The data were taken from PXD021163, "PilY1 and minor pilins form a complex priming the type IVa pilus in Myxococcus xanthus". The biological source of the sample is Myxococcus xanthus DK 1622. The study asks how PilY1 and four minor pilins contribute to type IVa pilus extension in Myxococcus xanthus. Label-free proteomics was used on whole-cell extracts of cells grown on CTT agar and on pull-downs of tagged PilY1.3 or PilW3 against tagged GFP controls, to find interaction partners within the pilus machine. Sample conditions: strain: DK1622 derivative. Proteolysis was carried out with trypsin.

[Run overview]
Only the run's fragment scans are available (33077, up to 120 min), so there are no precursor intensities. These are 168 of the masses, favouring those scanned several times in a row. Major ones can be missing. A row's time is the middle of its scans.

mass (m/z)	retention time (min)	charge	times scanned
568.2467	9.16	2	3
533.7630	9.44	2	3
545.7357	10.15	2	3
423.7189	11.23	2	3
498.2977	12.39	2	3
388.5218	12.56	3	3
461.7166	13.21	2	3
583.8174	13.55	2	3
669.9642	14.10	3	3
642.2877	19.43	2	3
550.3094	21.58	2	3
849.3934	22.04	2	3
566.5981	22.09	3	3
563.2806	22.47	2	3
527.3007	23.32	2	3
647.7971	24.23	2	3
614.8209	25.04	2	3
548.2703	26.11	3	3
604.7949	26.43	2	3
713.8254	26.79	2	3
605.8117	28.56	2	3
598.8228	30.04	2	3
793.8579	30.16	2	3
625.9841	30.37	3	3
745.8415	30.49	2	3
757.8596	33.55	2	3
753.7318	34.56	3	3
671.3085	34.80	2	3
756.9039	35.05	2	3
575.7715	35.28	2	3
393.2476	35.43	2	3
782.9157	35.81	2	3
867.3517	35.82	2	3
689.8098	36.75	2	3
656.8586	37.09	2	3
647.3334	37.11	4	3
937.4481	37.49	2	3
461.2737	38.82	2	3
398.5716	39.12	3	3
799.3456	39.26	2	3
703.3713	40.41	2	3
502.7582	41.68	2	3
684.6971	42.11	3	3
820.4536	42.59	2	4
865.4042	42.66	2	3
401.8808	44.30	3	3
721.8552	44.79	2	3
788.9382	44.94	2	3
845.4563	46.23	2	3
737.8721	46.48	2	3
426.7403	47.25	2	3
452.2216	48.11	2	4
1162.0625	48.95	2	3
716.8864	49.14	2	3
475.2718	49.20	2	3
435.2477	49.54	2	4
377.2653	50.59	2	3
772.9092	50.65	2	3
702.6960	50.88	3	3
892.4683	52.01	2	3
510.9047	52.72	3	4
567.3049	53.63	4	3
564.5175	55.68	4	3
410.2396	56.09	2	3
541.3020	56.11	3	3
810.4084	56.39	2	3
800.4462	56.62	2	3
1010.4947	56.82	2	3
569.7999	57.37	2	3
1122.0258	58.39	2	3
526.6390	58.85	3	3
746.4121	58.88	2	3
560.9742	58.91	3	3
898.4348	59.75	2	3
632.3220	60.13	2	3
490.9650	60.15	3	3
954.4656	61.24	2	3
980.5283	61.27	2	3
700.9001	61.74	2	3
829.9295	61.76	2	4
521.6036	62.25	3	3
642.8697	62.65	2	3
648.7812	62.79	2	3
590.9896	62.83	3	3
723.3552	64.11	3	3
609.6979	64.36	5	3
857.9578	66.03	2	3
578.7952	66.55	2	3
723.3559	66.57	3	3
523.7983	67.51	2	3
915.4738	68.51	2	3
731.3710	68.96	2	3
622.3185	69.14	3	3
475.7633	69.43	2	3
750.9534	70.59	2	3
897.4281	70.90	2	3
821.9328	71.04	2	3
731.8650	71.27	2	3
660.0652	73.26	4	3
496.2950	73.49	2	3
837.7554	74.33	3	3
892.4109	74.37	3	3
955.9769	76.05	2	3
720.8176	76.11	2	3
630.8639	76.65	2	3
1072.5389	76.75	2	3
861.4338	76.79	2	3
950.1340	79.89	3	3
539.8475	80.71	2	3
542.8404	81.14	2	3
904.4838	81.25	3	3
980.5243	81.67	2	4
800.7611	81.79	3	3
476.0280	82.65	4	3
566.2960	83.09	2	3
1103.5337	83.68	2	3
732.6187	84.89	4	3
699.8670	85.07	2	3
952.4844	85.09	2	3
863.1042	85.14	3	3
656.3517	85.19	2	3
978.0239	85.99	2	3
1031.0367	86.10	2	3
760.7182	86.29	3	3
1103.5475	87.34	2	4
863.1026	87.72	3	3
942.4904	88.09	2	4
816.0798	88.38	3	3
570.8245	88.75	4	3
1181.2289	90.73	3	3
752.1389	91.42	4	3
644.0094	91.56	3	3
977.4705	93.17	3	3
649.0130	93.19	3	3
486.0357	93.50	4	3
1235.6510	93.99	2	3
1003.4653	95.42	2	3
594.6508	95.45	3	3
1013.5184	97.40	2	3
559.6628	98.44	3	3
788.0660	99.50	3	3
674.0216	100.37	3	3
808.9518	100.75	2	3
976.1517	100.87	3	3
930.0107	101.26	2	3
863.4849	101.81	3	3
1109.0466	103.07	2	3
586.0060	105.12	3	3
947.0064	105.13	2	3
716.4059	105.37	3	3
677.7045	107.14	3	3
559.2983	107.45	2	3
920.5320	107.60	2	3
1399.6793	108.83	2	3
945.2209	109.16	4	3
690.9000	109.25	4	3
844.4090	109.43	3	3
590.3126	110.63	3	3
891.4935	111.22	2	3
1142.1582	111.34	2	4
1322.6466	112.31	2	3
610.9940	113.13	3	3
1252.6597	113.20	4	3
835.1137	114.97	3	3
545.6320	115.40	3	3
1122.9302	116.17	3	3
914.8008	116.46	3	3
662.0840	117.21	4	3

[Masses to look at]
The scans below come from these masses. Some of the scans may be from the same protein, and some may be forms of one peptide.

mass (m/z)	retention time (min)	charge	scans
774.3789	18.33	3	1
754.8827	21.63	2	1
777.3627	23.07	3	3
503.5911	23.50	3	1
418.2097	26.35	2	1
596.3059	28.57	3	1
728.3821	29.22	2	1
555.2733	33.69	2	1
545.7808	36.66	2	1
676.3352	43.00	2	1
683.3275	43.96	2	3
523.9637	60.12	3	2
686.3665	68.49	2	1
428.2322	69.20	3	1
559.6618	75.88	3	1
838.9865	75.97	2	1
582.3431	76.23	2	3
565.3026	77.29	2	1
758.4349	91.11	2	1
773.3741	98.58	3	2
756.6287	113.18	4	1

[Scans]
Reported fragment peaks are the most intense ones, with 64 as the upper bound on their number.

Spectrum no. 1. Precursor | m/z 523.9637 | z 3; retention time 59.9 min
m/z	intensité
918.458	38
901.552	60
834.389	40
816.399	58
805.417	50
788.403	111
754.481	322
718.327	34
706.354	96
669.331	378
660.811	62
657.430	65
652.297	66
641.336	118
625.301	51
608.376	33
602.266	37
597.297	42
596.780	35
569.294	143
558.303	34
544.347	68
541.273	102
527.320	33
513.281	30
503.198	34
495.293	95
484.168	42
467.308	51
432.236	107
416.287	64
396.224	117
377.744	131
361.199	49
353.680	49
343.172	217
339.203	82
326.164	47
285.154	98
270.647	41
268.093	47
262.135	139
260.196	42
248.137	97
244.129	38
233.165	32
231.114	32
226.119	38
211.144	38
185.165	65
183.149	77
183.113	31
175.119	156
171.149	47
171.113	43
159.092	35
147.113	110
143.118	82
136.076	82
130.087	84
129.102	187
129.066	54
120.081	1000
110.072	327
Peak labels: 120.081: immonium F, 129.102: y1-H2O+, 130.087: y1-NH3+, 147.113: y1+, 183.149: PL-CO internal, 211.144: PL internal, 260.196: y2+, 262.135: b5-H2O++, 285.154: QGV internal, 326.164: b6-H2O++, 339.203: PLQ internal, 343.172: b3+, 377.744: y7++, 396.224: PLQG internal, 416.287: y4+, 495.293: PLQGV internal, 513.281: a5+, 527.320: y5-NH3+, 541.273: b5+, 544.347: y5+, 608.376: PLQGVI internal, 641.336: a6+, 657.430: y6+, 669.331: b6+, 754.481: y7+, 788.403: a7+, 816.399: b7+, 901.552: y8+
Top hit: RGEPTQFPLQGVIK
Reliability: 99%
Source protein: Peptidyl-prolyl cis-trans isomerase (MXAN_7110, Q1CWK0)

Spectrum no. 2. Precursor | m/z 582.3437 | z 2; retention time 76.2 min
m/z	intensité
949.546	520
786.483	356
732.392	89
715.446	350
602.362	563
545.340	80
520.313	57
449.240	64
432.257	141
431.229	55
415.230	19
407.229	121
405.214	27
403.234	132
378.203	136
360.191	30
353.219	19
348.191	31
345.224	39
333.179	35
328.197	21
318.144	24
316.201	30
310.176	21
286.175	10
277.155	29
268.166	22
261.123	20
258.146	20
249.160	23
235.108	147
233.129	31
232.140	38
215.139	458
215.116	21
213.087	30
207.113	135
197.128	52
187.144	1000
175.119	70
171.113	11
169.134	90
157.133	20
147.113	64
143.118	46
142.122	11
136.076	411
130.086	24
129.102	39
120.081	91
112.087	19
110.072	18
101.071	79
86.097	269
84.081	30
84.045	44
Peak labels: 86.097: immonium L/I, 112.087: immonium R-NH3, 136.076: immonium Y, 143.118: LG-CO internal, 171.113: LG internal, 175.119: y1+, 187.144: a2+, 197.128: b2-H2O+, 207.113: YA-CO internal, 215.116: y2-NH3+, 215.139: b2+, 232.140: y2+, 235.108: YA internal, 249.160: LY-CO internal, 258.146: GLS internal, 277.155: LY internal, 328.197: y3-NH3+, 345.224: y3+, 348.191: LYA internal, 360.191: b3-H2O+, 378.203: b3+, 405.214: YALG internal, 415.230: y4-NH3+, 431.229: b4-H2O+, 432.257: y4+, 449.240: b4+, 545.340: y5+, 602.362: y6+, 715.446: y7+, 786.483: y8+, 949.546: y9+
Top hit: TLYALGLSIGR
Reliability: 99%
Source protein: Peptidyl-prolyl cis-trans isomerase (MXAN_7110, Q1CWK0)

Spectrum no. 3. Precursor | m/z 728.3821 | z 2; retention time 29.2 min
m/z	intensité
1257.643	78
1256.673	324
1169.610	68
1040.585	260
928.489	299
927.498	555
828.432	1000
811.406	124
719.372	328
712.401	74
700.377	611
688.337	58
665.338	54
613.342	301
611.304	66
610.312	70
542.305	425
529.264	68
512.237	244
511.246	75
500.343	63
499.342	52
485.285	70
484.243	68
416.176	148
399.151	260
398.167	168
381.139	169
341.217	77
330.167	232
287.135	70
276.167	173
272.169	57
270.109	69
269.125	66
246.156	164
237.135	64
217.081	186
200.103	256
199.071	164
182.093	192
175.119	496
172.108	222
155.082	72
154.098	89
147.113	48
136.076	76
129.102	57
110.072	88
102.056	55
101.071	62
Peak labels: 101.071: a1+, 102.056: immonium E, 155.082: GP internal, 172.108: a2+, 175.119: y1+, 182.093: b2-H2O+, 199.071: SE-H2O internal, 200.103: b2+, 217.081: SE internal, 246.156: y2+, 269.125: b3-H2O+, 270.109: b3-NH3+, 287.135: b3+, 330.167: SEL internal, 341.217: LVQ internal, 398.167: b4-H2O+, 399.151: b4-NH3+, 416.176: b4+, 485.285: y5+, 511.246: b5-H2O+, 512.237: b5-NH3+, 529.264: b5+, 542.305: y6+, 611.304: b6-NH3+, 613.342: y7+, 700.377: y8+, 719.372: parent-H2O++, 811.406: y9-NH3+, 828.432: y9+, 927.498: y10+, 1040.585: y11+
Top hit: QASELVQSAGPAAAR
Reliability: 99%
Source protein: Membrane protein (MXAN_3588, Q1D6E5)

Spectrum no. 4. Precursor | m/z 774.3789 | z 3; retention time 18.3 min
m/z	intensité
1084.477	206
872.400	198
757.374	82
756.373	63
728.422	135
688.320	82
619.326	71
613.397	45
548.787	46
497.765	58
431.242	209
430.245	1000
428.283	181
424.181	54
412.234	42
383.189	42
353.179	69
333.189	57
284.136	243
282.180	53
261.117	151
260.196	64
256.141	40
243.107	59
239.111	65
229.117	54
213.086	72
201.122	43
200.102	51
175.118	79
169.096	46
Peak labels: 201.122: b2+, 260.196: y2+, 282.180: PAL internal, 428.283: y4+, 497.765: y9++, 613.397: y6+, 619.326: y12++, 688.320: b6+, 728.422: y7+, 872.400: b8+, 1084.477: b10+
Top hit: TVRDESPSPDAATHEDGKPALK
Reliability: 90%
Source protein: Type I restriction enzyme R protein N-terminal domain-containing protein (MXAN_6798, Q1CXF8)

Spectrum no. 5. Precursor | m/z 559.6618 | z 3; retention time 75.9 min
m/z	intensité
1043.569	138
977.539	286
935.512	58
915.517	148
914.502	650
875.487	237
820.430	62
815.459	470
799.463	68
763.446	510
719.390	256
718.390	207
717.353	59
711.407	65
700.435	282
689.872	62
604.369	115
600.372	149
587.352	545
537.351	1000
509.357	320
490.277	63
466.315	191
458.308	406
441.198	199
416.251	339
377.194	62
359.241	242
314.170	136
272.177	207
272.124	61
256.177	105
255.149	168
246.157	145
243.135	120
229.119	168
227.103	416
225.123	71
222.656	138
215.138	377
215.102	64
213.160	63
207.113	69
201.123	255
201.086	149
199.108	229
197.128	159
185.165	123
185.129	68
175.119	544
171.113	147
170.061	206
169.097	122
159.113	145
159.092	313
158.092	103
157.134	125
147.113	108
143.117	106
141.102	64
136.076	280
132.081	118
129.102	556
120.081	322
Peak labels: 120.081: b2-NH3++, 158.092: y1-NH3+, 175.119: y1+, 246.157: y2+, 256.177: b2+, 359.241: y3+, 441.198: PEVD internal, 458.308: y4+, 466.315: b4+, 509.357: a5+, 537.351: b5+, 587.352: y5+, 700.435: y6+, 711.407: y13++, 763.446: b7+, 815.459: y7+, 977.539: b9+, 1043.569: y9+
Top hit: RVPLAPEVDLEVIAR
Reliability: 99%
Source protein: ATP-dependent zinc metalloprotease FtsH (ftsH, Q1D491)

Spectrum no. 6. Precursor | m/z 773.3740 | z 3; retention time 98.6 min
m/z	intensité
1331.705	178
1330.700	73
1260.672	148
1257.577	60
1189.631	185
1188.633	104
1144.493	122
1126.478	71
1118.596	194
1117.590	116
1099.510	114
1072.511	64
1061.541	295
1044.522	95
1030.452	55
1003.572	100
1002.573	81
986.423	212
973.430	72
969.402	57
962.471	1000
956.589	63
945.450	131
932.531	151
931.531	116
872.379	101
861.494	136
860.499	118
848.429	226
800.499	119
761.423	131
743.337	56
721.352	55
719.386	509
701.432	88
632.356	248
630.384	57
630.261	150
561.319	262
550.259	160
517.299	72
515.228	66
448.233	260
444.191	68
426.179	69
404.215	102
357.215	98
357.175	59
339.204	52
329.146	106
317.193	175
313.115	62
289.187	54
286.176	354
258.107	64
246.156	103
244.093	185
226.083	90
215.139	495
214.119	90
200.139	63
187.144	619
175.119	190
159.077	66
Peak labels: 159.077: b2+, 175.119: y1+, 214.119: VN internal, 226.083: EN-H2O internal, 244.093: EN internal, 246.156: y2+, 317.193: y3+, 357.175: LEN internal, 426.179: b5-H2O+, 444.191: b5+, 448.233: y4+, 515.228: PGMTGA internal, 561.319: y5+, 632.356: y6+, 719.386: y7+, 848.429: y8+, 945.450: y9-NH3+, 962.471: y9+, 1030.452: b11+, 1044.522: y10-NH3+, 1061.541: y10+, 1126.478: b12-H2O+, 1144.493: b12+, 1257.577: b13+
Top hit: GTPGMTGADLENLVNESALMAAR
Reliability: 99%
Source protein: ATP-dependent zinc metalloprotease FtsH (ftsH, Q1D491)
Further peaks fit a co-eluting peptide: TLAAADAAVMLIDAAK, 2+, precursor 772.92. Ions: 215.139: b2+, 286.176: b3+, 289.187: y3+, 357.215: b4+, 404.215: y4+, 517.299: y5+, 630.384: y6+, 761.423: y7+, 931.531: y9+, 1117.590: y11+, 1188.633: y12+, 1330.700: y14+

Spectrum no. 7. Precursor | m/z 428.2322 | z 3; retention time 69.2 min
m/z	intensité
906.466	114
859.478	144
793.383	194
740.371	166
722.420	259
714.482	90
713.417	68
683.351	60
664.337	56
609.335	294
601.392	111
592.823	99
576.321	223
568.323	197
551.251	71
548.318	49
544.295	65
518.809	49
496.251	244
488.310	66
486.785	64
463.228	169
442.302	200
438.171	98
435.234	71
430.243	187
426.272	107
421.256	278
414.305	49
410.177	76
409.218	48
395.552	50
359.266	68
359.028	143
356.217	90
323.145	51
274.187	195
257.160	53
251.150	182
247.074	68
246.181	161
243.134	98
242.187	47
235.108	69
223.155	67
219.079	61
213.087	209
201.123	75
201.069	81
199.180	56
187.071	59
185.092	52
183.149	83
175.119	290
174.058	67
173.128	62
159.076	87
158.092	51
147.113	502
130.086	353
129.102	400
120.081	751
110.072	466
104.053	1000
Peak labels: 104.053: immonium M, 110.072: immonium H, 129.102: y1-H2O+, 130.086: y1-NH3+, 147.113: y1+, 219.079: a2+, 246.181: y2+, 247.074: b2+, 323.145: ANH internal, 356.217: LLE internal, 359.266: y3+, 426.272: y7++, 438.171: DANH internal, 488.310: y4+, 518.809: y9++, 576.321: y10++, 601.392: y5+, 714.482: y6+
Top hit: MDANHLLELVK
Reliability: 99%
Source protein: Type I restriction enzyme R protein N-terminal domain-containing protein (MXAN_6798, Q1CXF8)
Further peaks fit a co-eluting peptide: KLTVVGDFFVR, 3+, precursor 427.58. Ions: 175.119: y1+, 242.187: b2+, 274.187: y2+, 421.256: y3+, 442.302: b4+, 568.323: y4+, 683.351: y5+, 713.417: b7+, 740.371: y6+

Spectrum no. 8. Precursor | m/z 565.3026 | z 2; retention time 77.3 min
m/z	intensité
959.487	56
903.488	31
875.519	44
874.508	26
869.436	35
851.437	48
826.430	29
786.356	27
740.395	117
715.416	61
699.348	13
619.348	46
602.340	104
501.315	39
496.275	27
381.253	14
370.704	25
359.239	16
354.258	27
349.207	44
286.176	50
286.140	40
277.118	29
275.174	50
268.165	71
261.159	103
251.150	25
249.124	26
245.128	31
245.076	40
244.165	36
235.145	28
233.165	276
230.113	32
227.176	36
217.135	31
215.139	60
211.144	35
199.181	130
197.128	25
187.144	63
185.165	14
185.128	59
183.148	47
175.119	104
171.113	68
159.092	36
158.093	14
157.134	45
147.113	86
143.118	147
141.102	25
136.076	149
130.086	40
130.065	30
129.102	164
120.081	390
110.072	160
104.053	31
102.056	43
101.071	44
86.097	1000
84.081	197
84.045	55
Peak labels: 84.045: immonium E-H2O, 86.097: immonium L/I, 102.056: immonium E, 143.118: a2+, 158.093: y1-NH3+, 159.092: immonium W, 171.113: b2+, 175.119: y1+, 286.140: b3+, 359.239: y3+, 602.340: y5+, 715.416: y6+, 959.487: y8+
Top hit: GLDELGWALR
Reliability: 65%
Next best: IFEPFFTTK (10%); none of these (25%)
The evidence is split between these peptides.
Source protein: Glycosyltransferase, MGT family (MXAN_0593, Q1DER2), if the peptide is right

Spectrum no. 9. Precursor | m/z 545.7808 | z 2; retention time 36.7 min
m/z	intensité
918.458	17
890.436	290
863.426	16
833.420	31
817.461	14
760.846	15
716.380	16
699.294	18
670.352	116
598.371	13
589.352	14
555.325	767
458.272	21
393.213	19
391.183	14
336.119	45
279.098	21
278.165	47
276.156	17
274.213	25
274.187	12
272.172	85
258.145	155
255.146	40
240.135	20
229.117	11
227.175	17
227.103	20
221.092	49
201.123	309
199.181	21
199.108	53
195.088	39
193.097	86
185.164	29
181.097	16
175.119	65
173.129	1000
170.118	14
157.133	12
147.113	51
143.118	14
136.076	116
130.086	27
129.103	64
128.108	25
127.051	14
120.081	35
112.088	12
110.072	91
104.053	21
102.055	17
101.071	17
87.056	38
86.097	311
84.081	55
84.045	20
Peak labels: 86.097: immonium L/I, 112.088: immonium R-NH3, 136.076: immonium Y, 173.129: a2+, 175.119: y1+, 193.097: GY-CO internal, 201.123: b2+, 221.092: GY internal, 240.135: b3-H2O+, 255.146: y2-NH3+, 258.145: b3+, 272.172: y2+, 278.165: y5++, 279.098: YD internal, 336.119: GYD internal, 458.272: y4+, 555.325: y5+, 670.352: y6+, 833.420: y7+, 890.436: y8+
Top hit: SLGYDPSVPR
Reliability: 99%
Source protein: Type I restriction enzyme R protein N-terminal domain-containing protein (MXAN_6798, Q1CXF8)

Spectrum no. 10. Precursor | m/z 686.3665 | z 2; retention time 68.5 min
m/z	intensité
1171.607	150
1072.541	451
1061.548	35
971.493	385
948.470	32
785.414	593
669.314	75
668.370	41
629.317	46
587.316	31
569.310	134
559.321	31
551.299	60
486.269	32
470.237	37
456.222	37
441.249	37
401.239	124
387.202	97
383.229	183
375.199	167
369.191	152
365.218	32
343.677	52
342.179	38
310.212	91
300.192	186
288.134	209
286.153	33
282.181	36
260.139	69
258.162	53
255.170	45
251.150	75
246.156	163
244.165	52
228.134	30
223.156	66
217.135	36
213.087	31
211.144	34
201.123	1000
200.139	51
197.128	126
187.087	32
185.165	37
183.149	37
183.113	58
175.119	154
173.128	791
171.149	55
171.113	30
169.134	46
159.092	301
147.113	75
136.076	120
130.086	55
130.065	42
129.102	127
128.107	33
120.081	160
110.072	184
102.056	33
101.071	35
Peak labels: 102.056: immonium E, 159.092: immonium W, 169.134: VP-CO internal, 173.128: a2+, 175.119: y1+, 183.113: b2-H2O+, 197.128: VP internal, 201.123: b2+, 246.156: y2+, 258.162: WV-CO internal, 260.139: TW-CO internal, 282.181: b3-H2O+, 286.153: WV internal, 288.134: TW internal, 300.192: b3+, 343.677: y6++, 369.191: VTW-H2O internal, 375.199: y3+, 383.229: b4-H2O+, 387.202: VTW internal, 401.239: b4+, 486.269: VTWV internal, 559.321: a5+, 569.310: b5-H2O+, 587.316: b5+, 668.370: b6-H2O+, 669.314: y6-NH3+, 785.414: y7+, 971.493: y8+, 1072.541: y9+, 1171.607: y10+
Top hit: SIVTWVPVDEAR
Reliability: 99%
Source protein: Type I restriction enzyme R protein N-terminal domain-containing protein (MXAN_6798, Q1CXF8)

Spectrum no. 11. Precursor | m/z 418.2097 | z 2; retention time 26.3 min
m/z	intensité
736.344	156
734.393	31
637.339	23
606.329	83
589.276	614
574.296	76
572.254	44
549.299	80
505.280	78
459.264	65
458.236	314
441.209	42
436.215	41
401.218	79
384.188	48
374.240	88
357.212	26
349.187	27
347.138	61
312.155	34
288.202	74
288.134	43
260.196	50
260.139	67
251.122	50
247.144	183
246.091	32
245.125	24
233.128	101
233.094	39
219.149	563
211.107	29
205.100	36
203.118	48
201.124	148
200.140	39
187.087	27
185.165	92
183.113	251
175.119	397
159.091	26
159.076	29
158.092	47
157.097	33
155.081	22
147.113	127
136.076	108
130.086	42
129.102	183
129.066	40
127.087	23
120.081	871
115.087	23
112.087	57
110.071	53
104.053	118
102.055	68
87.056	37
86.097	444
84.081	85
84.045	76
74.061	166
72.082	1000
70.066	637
Peak labels: 70.066: immonium P, 72.082: immonium V, 84.045: immonium E-H2O, 102.055: immonium E, 104.053: immonium M, 112.087: immonium R-NH3, 120.081: immonium F, 127.087: GP-CO internal, 155.081: GP internal, 158.092: y1-NH3+, 175.119: y1+, 219.149: a2+, 247.144: b2+, 384.188: y3-NH3+, 401.218: y3+, 441.209: y4-NH3+, 458.236: y4+, 572.254: y5-NH3+, 589.276: y5+, 736.344: y6+
Top hit: VFMGPER
Reliability: 99%
Source protein: ATP-dependent zinc metalloprotease FtsH (ftsH, Q1D491)

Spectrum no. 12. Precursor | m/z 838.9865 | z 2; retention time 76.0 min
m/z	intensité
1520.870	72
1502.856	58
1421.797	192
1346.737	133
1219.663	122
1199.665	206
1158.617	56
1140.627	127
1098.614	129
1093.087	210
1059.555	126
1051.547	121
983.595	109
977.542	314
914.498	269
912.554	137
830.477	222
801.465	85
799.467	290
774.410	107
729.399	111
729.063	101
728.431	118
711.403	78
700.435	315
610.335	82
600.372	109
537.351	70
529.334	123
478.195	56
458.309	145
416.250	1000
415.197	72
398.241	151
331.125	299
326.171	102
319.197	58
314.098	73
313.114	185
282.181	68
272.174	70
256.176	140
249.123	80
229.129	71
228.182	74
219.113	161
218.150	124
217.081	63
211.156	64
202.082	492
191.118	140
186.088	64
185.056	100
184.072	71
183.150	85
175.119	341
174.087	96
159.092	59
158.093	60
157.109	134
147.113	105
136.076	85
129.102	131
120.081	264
The same neutral mass as scan 5, in a different charge state and at about the same time. Shared peaks include that scan's b2+, b5+, b9+, y1+, y4+, y6+ and y13++.
Peak labels: 157.109: y1-H2O+, 158.093: y1-NH3+, 175.119: y1+, 228.182: a2+, 229.129: y2-NH3+, 256.176: b2+, 282.181: PLA internal, 326.171: PEV internal, 458.309: y4+, 537.351: b5+, 610.335: b11++, 700.435: y6+, 711.403: y13++, 830.477: parent-NH3++, 977.542: b9+, 1140.627: y10+, 1219.663: b11+, 1421.797: y13+, 1502.856: b14+, 1520.870: y14+
Top hit: RVPLAPEVDLEVIAR
Reliability: 90%
Source protein: ATP-dependent zinc metalloprotease FtsH (ftsH, Q1D491)

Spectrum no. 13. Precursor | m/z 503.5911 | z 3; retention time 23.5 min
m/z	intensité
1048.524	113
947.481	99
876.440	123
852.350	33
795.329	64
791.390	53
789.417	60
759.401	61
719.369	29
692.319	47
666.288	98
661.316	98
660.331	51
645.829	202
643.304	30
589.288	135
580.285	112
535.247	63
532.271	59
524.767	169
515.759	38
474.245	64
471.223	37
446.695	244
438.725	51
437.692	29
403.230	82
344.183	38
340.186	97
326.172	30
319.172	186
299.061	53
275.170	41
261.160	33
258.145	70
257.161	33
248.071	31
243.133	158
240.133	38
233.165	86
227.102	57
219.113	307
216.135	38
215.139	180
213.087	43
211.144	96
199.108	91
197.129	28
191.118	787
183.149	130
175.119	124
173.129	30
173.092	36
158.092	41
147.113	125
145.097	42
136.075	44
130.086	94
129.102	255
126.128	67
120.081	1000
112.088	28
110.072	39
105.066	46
Peak labels: 120.081: immonium F, 129.102: y1-H2O+, 130.086: y1-NH3+, 145.097: TA-CO internal, 147.113: y1+, 173.092: TA internal, 191.118: a2+, 215.139: LE-CO internal, 216.135: SK internal, 219.113: b2+, 233.165: FL-CO internal, 243.133: LE internal, 257.161: y2-H2O+, 258.145: y2-NH3+, 261.160: FL internal, 275.170: y2+, 326.172: LET-H2O internal, 344.183: LET internal, 403.230: y4+, 438.725: y8++, 474.245: y9++, 515.759: y10-H2O++, 524.767: y10++, 532.271: y5+, 580.285: y11-H2O++, 589.288: y11++, 643.304: y6-H2O+, 645.829: y12++, 661.316: y6+, 719.369: y13++, 789.417: y7+, 876.440: y8+, 947.481: y9+, 1048.524: y10+
Top hit: AFLETASKEEGAQK
Reliability: 99%
Source protein: Peptidyl-prolyl cis-trans isomerase (MXAN_7110, Q1CWK0)

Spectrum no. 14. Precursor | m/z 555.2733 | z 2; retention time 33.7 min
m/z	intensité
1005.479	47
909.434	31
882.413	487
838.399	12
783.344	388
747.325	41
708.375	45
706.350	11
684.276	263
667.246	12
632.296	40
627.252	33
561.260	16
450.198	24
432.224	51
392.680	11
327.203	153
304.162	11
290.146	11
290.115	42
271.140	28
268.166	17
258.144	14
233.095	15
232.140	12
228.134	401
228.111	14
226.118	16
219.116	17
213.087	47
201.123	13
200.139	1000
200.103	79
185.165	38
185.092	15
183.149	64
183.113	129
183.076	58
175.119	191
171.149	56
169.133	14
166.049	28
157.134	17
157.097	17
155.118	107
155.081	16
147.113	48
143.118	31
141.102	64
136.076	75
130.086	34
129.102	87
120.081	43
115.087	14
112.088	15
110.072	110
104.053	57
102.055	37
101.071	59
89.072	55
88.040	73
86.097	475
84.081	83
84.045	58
Peak labels: 84.045: immonium E-H2O, 86.097: immonium L/I, 102.055: immonium E, 112.088: immonium R-NH3, 129.102: VG-CO internal, 136.076: immonium Y, 157.097: VG internal, 175.119: y1+, 200.139: a2+, 228.134: b2+, 304.162: y2+, 327.203: b3+, 450.198: y3-NH3+, 627.252: y4+, 667.246: y5-NH3+, 684.276: y5+, 783.344: y6+, 882.413: y7+
Top hit: NIVVGC(cam)YER
Reliability: 99%
Source protein: ATP-dependent zinc metalloprotease FtsH (ftsH, Q1D491)

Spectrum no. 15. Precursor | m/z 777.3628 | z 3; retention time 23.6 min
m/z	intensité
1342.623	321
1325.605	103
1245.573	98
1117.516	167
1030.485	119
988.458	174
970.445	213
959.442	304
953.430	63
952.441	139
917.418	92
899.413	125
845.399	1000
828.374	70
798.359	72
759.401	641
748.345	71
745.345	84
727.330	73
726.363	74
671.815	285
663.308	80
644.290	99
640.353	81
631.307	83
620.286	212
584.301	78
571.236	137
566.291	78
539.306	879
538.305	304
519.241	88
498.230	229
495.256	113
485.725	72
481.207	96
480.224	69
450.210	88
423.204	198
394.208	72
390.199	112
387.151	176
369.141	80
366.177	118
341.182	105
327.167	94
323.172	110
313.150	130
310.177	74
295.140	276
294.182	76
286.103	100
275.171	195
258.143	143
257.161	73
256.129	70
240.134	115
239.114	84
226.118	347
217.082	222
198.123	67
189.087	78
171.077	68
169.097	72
Peak labels: 169.097: PA internal, 189.087: a2+, 198.123: PQ-CO internal, 217.082: b2+, 226.118: PQ internal, 240.134: PAA internal, 257.161: y2-H2O+, 258.143: y2-NH3+, 275.171: y2+, 286.103: b3-H2O+, 313.150: PGAS internal, 327.167: PQT internal, 341.182: TPAA internal, 387.151: b4-H2O+, 390.199: y3+, 423.204: y7++, 480.224: y8++, 498.230: PGASAN internal, 519.241: y4+, 571.236: PQTED internal, 620.286: y5+, 644.290: b7+, 663.308: y13-NH3++, 671.815: y13++, 727.330: b8-H2O+, 745.345: b8+, 748.345: y6+, 798.359: b9-H2O+, 828.374: y7-NH3+, 845.399: y7+, 899.413: b10-H2O+, 917.418: b10+, 959.442: y8+, 970.445: b11-H2O+, 988.458: b11+, 1030.485: y9+, 1117.516: y10+, 1245.573: y12+, 1325.605: y13-NH3+, 1342.623: y13+
Top hit: TDSTPAATATAPGASANPQTEDQK
Reliability: 99%
Source protein: Peptidyl-prolyl cis-trans isomerase (MXAN_7110, Q1CWK0)

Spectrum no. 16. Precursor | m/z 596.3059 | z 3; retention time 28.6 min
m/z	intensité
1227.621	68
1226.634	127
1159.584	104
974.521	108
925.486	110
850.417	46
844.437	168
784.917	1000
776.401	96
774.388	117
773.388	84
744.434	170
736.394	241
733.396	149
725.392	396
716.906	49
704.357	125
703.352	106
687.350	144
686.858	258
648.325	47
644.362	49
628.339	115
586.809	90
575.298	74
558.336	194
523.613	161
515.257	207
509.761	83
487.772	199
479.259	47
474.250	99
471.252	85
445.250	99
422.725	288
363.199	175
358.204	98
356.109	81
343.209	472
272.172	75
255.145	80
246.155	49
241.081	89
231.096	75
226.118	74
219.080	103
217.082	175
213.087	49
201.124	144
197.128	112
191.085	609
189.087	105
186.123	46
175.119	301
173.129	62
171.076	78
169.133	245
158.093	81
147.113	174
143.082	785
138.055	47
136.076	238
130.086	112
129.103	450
Peak labels: 158.093: y1-NH3+, 169.133: PV-CO internal, 175.119: y1+, 191.085: a2+, 197.128: PV internal, 219.080: b2+, 255.145: y2-NH3+, 272.172: y2+, 343.209: y3+, 363.199: y7++, 515.257: y5+, 523.613: y15+++, 628.339: y6+, 644.362: PVGRPH internal, 686.858: y13++, 725.392: y7+, 736.394: y14++, 776.401: y15-NH3++, 784.917: y15++
Top hit: SMPVGRPHAEPLGDAPR
Reliability: 99%
Source protein: DUF6484 domain-containing protein (MXAN_2094, Q1DAK1)

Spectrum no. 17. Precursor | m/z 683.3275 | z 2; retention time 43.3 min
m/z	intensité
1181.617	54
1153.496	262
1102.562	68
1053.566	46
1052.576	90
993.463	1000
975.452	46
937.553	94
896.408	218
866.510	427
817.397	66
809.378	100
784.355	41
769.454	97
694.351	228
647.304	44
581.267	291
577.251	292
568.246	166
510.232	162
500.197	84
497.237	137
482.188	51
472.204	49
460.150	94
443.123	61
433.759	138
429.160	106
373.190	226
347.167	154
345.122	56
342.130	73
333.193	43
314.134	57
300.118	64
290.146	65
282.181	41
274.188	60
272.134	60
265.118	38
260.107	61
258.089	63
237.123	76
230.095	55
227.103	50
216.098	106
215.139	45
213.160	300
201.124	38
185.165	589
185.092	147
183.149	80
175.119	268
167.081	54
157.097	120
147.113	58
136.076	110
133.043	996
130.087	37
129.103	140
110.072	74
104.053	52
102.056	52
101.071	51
Peak labels: 133.043: immonium C(cam), 136.076: immonium Y, 157.097: PS-CO internal, 167.081: PS-H2O internal, 175.119: y1+, 185.092: PS internal, 185.165: a2+, 213.160: b2+, 230.095: C(cam)P-CO internal, 258.089: C(cam)P internal, 260.107: VC(cam) internal, 272.134: y2-H2O+, 290.146: y2+, 300.118: PSD internal, 345.122: C(cam)PS internal, 347.167: y3+, 373.190: b3+, 460.150: C(cam)PSD internal, 497.237: y9++, 510.232: y4+, 568.246: y10-H2O++, 577.251: y10++, 581.267: y5+, 647.304: PSDIAY internal, 694.351: y6+, 809.378: y7+, 896.408: y8+, 975.452: y9-H2O+, 993.463: y9+, 1153.496: y10+
Top hit: LVC(cam)PSDIAYGDR
Reliability: 99%
Source protein: Peptidyl-prolyl cis-trans isomerase (MXAN_7110, Q1CWK0)

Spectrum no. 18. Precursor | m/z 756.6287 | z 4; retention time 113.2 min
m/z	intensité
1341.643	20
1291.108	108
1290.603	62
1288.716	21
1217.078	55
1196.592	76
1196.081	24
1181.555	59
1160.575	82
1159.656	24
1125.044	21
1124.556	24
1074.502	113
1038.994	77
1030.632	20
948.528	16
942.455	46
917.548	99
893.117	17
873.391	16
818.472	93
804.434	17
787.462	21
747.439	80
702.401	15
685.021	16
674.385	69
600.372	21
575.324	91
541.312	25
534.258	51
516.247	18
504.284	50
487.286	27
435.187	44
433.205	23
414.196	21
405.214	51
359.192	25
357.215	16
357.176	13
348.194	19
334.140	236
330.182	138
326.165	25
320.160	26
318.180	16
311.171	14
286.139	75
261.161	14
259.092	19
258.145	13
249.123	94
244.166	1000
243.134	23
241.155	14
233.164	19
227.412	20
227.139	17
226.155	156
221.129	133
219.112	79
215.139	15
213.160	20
Peak labels: 213.160: IV internal, 215.139: EL-CO internal, 219.112: FA internal, 221.129: TF-CO internal, 226.155: y2-H2O+, 227.139: y2-NH3+, 233.164: FL-CO internal, 243.134: EL internal, 244.166: y2+, 249.123: TF internal, 258.145: KE internal, 259.092: EE internal, 261.161: FL internal, 286.139: ADV internal, 318.180: VAF internal, 320.160: TFA internal, 330.182: b3-H2O+, 334.140: FAD internal, 348.194: b3+, 357.176: ADVA internal, 357.215: LKD internal, 359.192: y3+, 433.205: FADV internal, 435.187: TFAD internal, 487.286: y4+, 504.284: FLKD internal, 516.247: b5-H2O+, 534.258: b5+, 600.372: y5+, 747.439: y6+, 818.472: y7+, 917.548: y8+, 1030.632: y9+, 1159.656: y10+, 1160.575: y20++, 1196.081: y21++, 1288.716: y11+
Top hit: VTFADVAGADEC(cam)KEELEEIVAFLKDPK
Reliability: 99%
Source protein: ATP-dependent zinc metalloprotease FtsH (ftsH, Q1D491)

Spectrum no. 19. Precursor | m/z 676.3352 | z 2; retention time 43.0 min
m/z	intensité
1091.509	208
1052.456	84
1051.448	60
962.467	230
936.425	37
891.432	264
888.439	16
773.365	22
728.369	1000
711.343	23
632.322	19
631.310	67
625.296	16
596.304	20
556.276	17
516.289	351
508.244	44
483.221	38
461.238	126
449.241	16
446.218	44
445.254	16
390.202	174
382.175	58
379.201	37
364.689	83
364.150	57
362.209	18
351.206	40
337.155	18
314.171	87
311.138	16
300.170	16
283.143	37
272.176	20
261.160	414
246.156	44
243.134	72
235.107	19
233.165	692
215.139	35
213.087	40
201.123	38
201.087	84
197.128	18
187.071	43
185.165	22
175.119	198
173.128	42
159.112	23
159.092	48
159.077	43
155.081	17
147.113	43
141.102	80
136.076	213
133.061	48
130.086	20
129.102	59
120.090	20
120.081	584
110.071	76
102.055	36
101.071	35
Peak labels: 101.071: immonium Q, 102.055: immonium E, 120.081: immonium F, 136.076: immonium Y, 159.077: DA-CO internal, 175.119: y1+, 187.071: DA internal, 201.087: EA internal, 213.087: PD internal, 215.139: LE-CO internal, 233.165: a2+, 235.107: AY internal, 243.134: LE internal, 246.156: y2+, 261.160: b2+, 314.171: LEA internal, 362.209: a3+, 364.150: EAY internal, 364.689: y7++, 390.202: b3+, 445.254: y4+, 446.218: y8++, 461.238: b4+, 483.221: PDAAQ internal, 516.289: y5+, 631.310: y6+, 711.343: y7-NH3+, 728.369: y7+, 891.432: y8+, 962.467: y9+, 1091.509: y10+
Top hit: FLEAYPDAAQAR
Reliability: 99%
Source protein: Lipoprotein (MXAN_3471, Q1D6Q5)

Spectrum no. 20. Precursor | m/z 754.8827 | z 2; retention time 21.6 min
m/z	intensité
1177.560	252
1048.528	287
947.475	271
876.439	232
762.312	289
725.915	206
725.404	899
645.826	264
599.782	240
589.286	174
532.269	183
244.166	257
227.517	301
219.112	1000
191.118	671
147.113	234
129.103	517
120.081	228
The same neutral mass as scan 13, in a different charge state, but 2 min earlier. The peaks in common include that scan's b2+, y1+, y5+, y8+, y9+, y10+, y11++ and y12++.
Peak labels: 120.081: immonium F, 129.103: y1-H2O+, 147.113: y1+, 191.118: a2+, 219.112: b2+, 532.269: y5+, 589.286: y11++, 645.826: y12++, 876.439: y8+, 947.475: y9+, 1048.528: y10+, 1177.560: y11+
Top hit: AFLETASKEEGAQK
Reliability: 99%
Source protein: Peptidyl-prolyl cis-trans isomerase (MXAN_7110, Q1CWK0)

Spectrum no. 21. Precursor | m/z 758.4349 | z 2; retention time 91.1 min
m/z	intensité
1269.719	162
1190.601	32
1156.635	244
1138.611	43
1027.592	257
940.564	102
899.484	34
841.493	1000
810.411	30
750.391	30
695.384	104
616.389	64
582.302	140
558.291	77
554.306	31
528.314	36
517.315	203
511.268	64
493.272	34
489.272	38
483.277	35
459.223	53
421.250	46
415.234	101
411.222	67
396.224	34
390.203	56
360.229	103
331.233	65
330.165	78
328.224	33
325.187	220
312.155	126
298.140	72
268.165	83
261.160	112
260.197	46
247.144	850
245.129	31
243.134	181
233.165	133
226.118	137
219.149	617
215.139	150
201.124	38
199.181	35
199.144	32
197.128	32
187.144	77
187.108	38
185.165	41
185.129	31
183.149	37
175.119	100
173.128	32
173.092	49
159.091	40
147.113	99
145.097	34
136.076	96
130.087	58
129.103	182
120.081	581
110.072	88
Peak labels: 120.081: immonium F, 129.103: y1-H2O+, 130.087: y1-NH3+, 147.113: y1+, 159.091: immonium W, 185.129: AL internal, 187.108: SV internal, 197.128: VP internal, 215.139: IE-CO internal, 219.149: a2+, 226.118: PQ internal, 233.165: FI-CO internal, 243.134: IE internal, 247.144: b2+, 260.197: y2+, 261.160: FI internal, 312.155: IES-H2O internal, 325.187: VPQ internal, 330.165: IES internal, 331.233: y3+, 360.229: b3+, 390.203: FIE internal, 421.250: y7++, 489.272: b4+, 511.268: PQVW internal, 517.315: y4+, 558.291: b5-H2O+, 582.302: PQVWA internal, 616.389: y5+, 695.384: PQVWAL internal, 841.493: y7+, 940.564: y8+, 1027.592: y9+, 1156.635: y10+, 1269.719: y11+
Top hit: VFIESVPQVWALK
Reliability: 99%
Source protein: Type I restriction enzyme R protein N-terminal domain-containing protein (MXAN_6798, Q1CXF8)

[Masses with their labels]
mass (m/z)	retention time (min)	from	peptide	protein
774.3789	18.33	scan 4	TVRDESPSPDAATHEDGKPALK	Type I restriction enzyme R protein N-terminal domain-containing protein (Q1CXF8)
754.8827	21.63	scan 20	AFLETASKEEGAQK	Peptidyl-prolyl cis-trans isomerase (Q1CWK0)
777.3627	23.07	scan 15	TDSTPAATATAPGASANPQTEDQK	Peptidyl-prolyl cis-trans isomerase (Q1CWK0)
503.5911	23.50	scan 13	AFLETASKEEGAQK	Peptidyl-prolyl cis-trans isomerase (Q1CWK0)
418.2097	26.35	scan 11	VFMGPER	ftsH
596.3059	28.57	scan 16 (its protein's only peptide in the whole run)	SMPVGRPHAEPLGDAPR	DUF6484 domain-containing protein (Q1DAK1) (rests on one peptide)
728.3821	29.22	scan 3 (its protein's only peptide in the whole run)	QASELVQSAGPAAAR	Membrane protein (Q1D6E5) (rests on one peptide)
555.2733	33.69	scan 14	NIVVGC(cam)YER	ftsH
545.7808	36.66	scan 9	SLGYDPSVPR	Type I restriction enzyme R protein N-terminal domain-containing protein (Q1CXF8)
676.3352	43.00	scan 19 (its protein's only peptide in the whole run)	FLEAYPDAAQAR	Lipoprotein (Q1D6Q5) (rests on one peptide)
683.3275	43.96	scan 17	LVC(cam)PSDIAYGDR	Peptidyl-prolyl cis-trans isomerase (Q1CWK0)
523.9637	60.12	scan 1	RGEPTQFPLQGVIK	Peptidyl-prolyl cis-trans isomerase (Q1CWK0)
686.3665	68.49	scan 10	SIVTWVPVDEAR	Type I restriction enzyme R protein N-terminal domain-containing protein (Q1CXF8)
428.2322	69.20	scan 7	MDANHLLELVK	Type I restriction enzyme R protein N-terminal domain-containing protein (Q1CXF8)
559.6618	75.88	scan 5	RVPLAPEVDLEVIAR	ftsH
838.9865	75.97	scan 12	RVPLAPEVDLEVIAR	ftsH
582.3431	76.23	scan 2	TLYALGLSIGR	Peptidyl-prolyl cis-trans isomerase (Q1CWK0)
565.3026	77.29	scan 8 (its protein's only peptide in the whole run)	GLDELGWALR (uncertain)	Glycosyltransferase, MGT family (Q1DER2), if the peptide is right (rests on one peptide)
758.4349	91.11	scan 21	VFIESVPQVWALK	Type I restriction enzyme R protein N-terminal domain-containing protein (Q1CXF8)
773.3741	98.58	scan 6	GTPGMTGADLENLVNESALMAAR	ftsH
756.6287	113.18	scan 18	VTFADVAGADEC(cam)KEELEEIVAFLKDPK	ftsH

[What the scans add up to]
- Scans 1, 2, 13, 15, 17 and 20: 5 peptides of Peptidyl-prolyl cis-trans isomerase (MXAN_7110, Q1CWK0). These scans cover residues 22-56, 116-129, 173-186 and 203-214 of its 259 residues.
- Scans 4, 7, 9, 10 and 21: 5 peptides of Type I restriction enzyme R protein N-terminal domain-containing protein (MXAN_6798, Q1CXF8). These scans cover residues 1-11, 37-46, 350-361, 381-393 and 405-426 of its 430 residues.
- Scans 5, 6, 11, 12, 14 and 18: 5 peptides of ATP-dependent zinc metalloprotease FtsH (ftsH, Q1D491). These scans cover residues 152-178, 340-377, 395-401 and 552-560 of its 638 residues.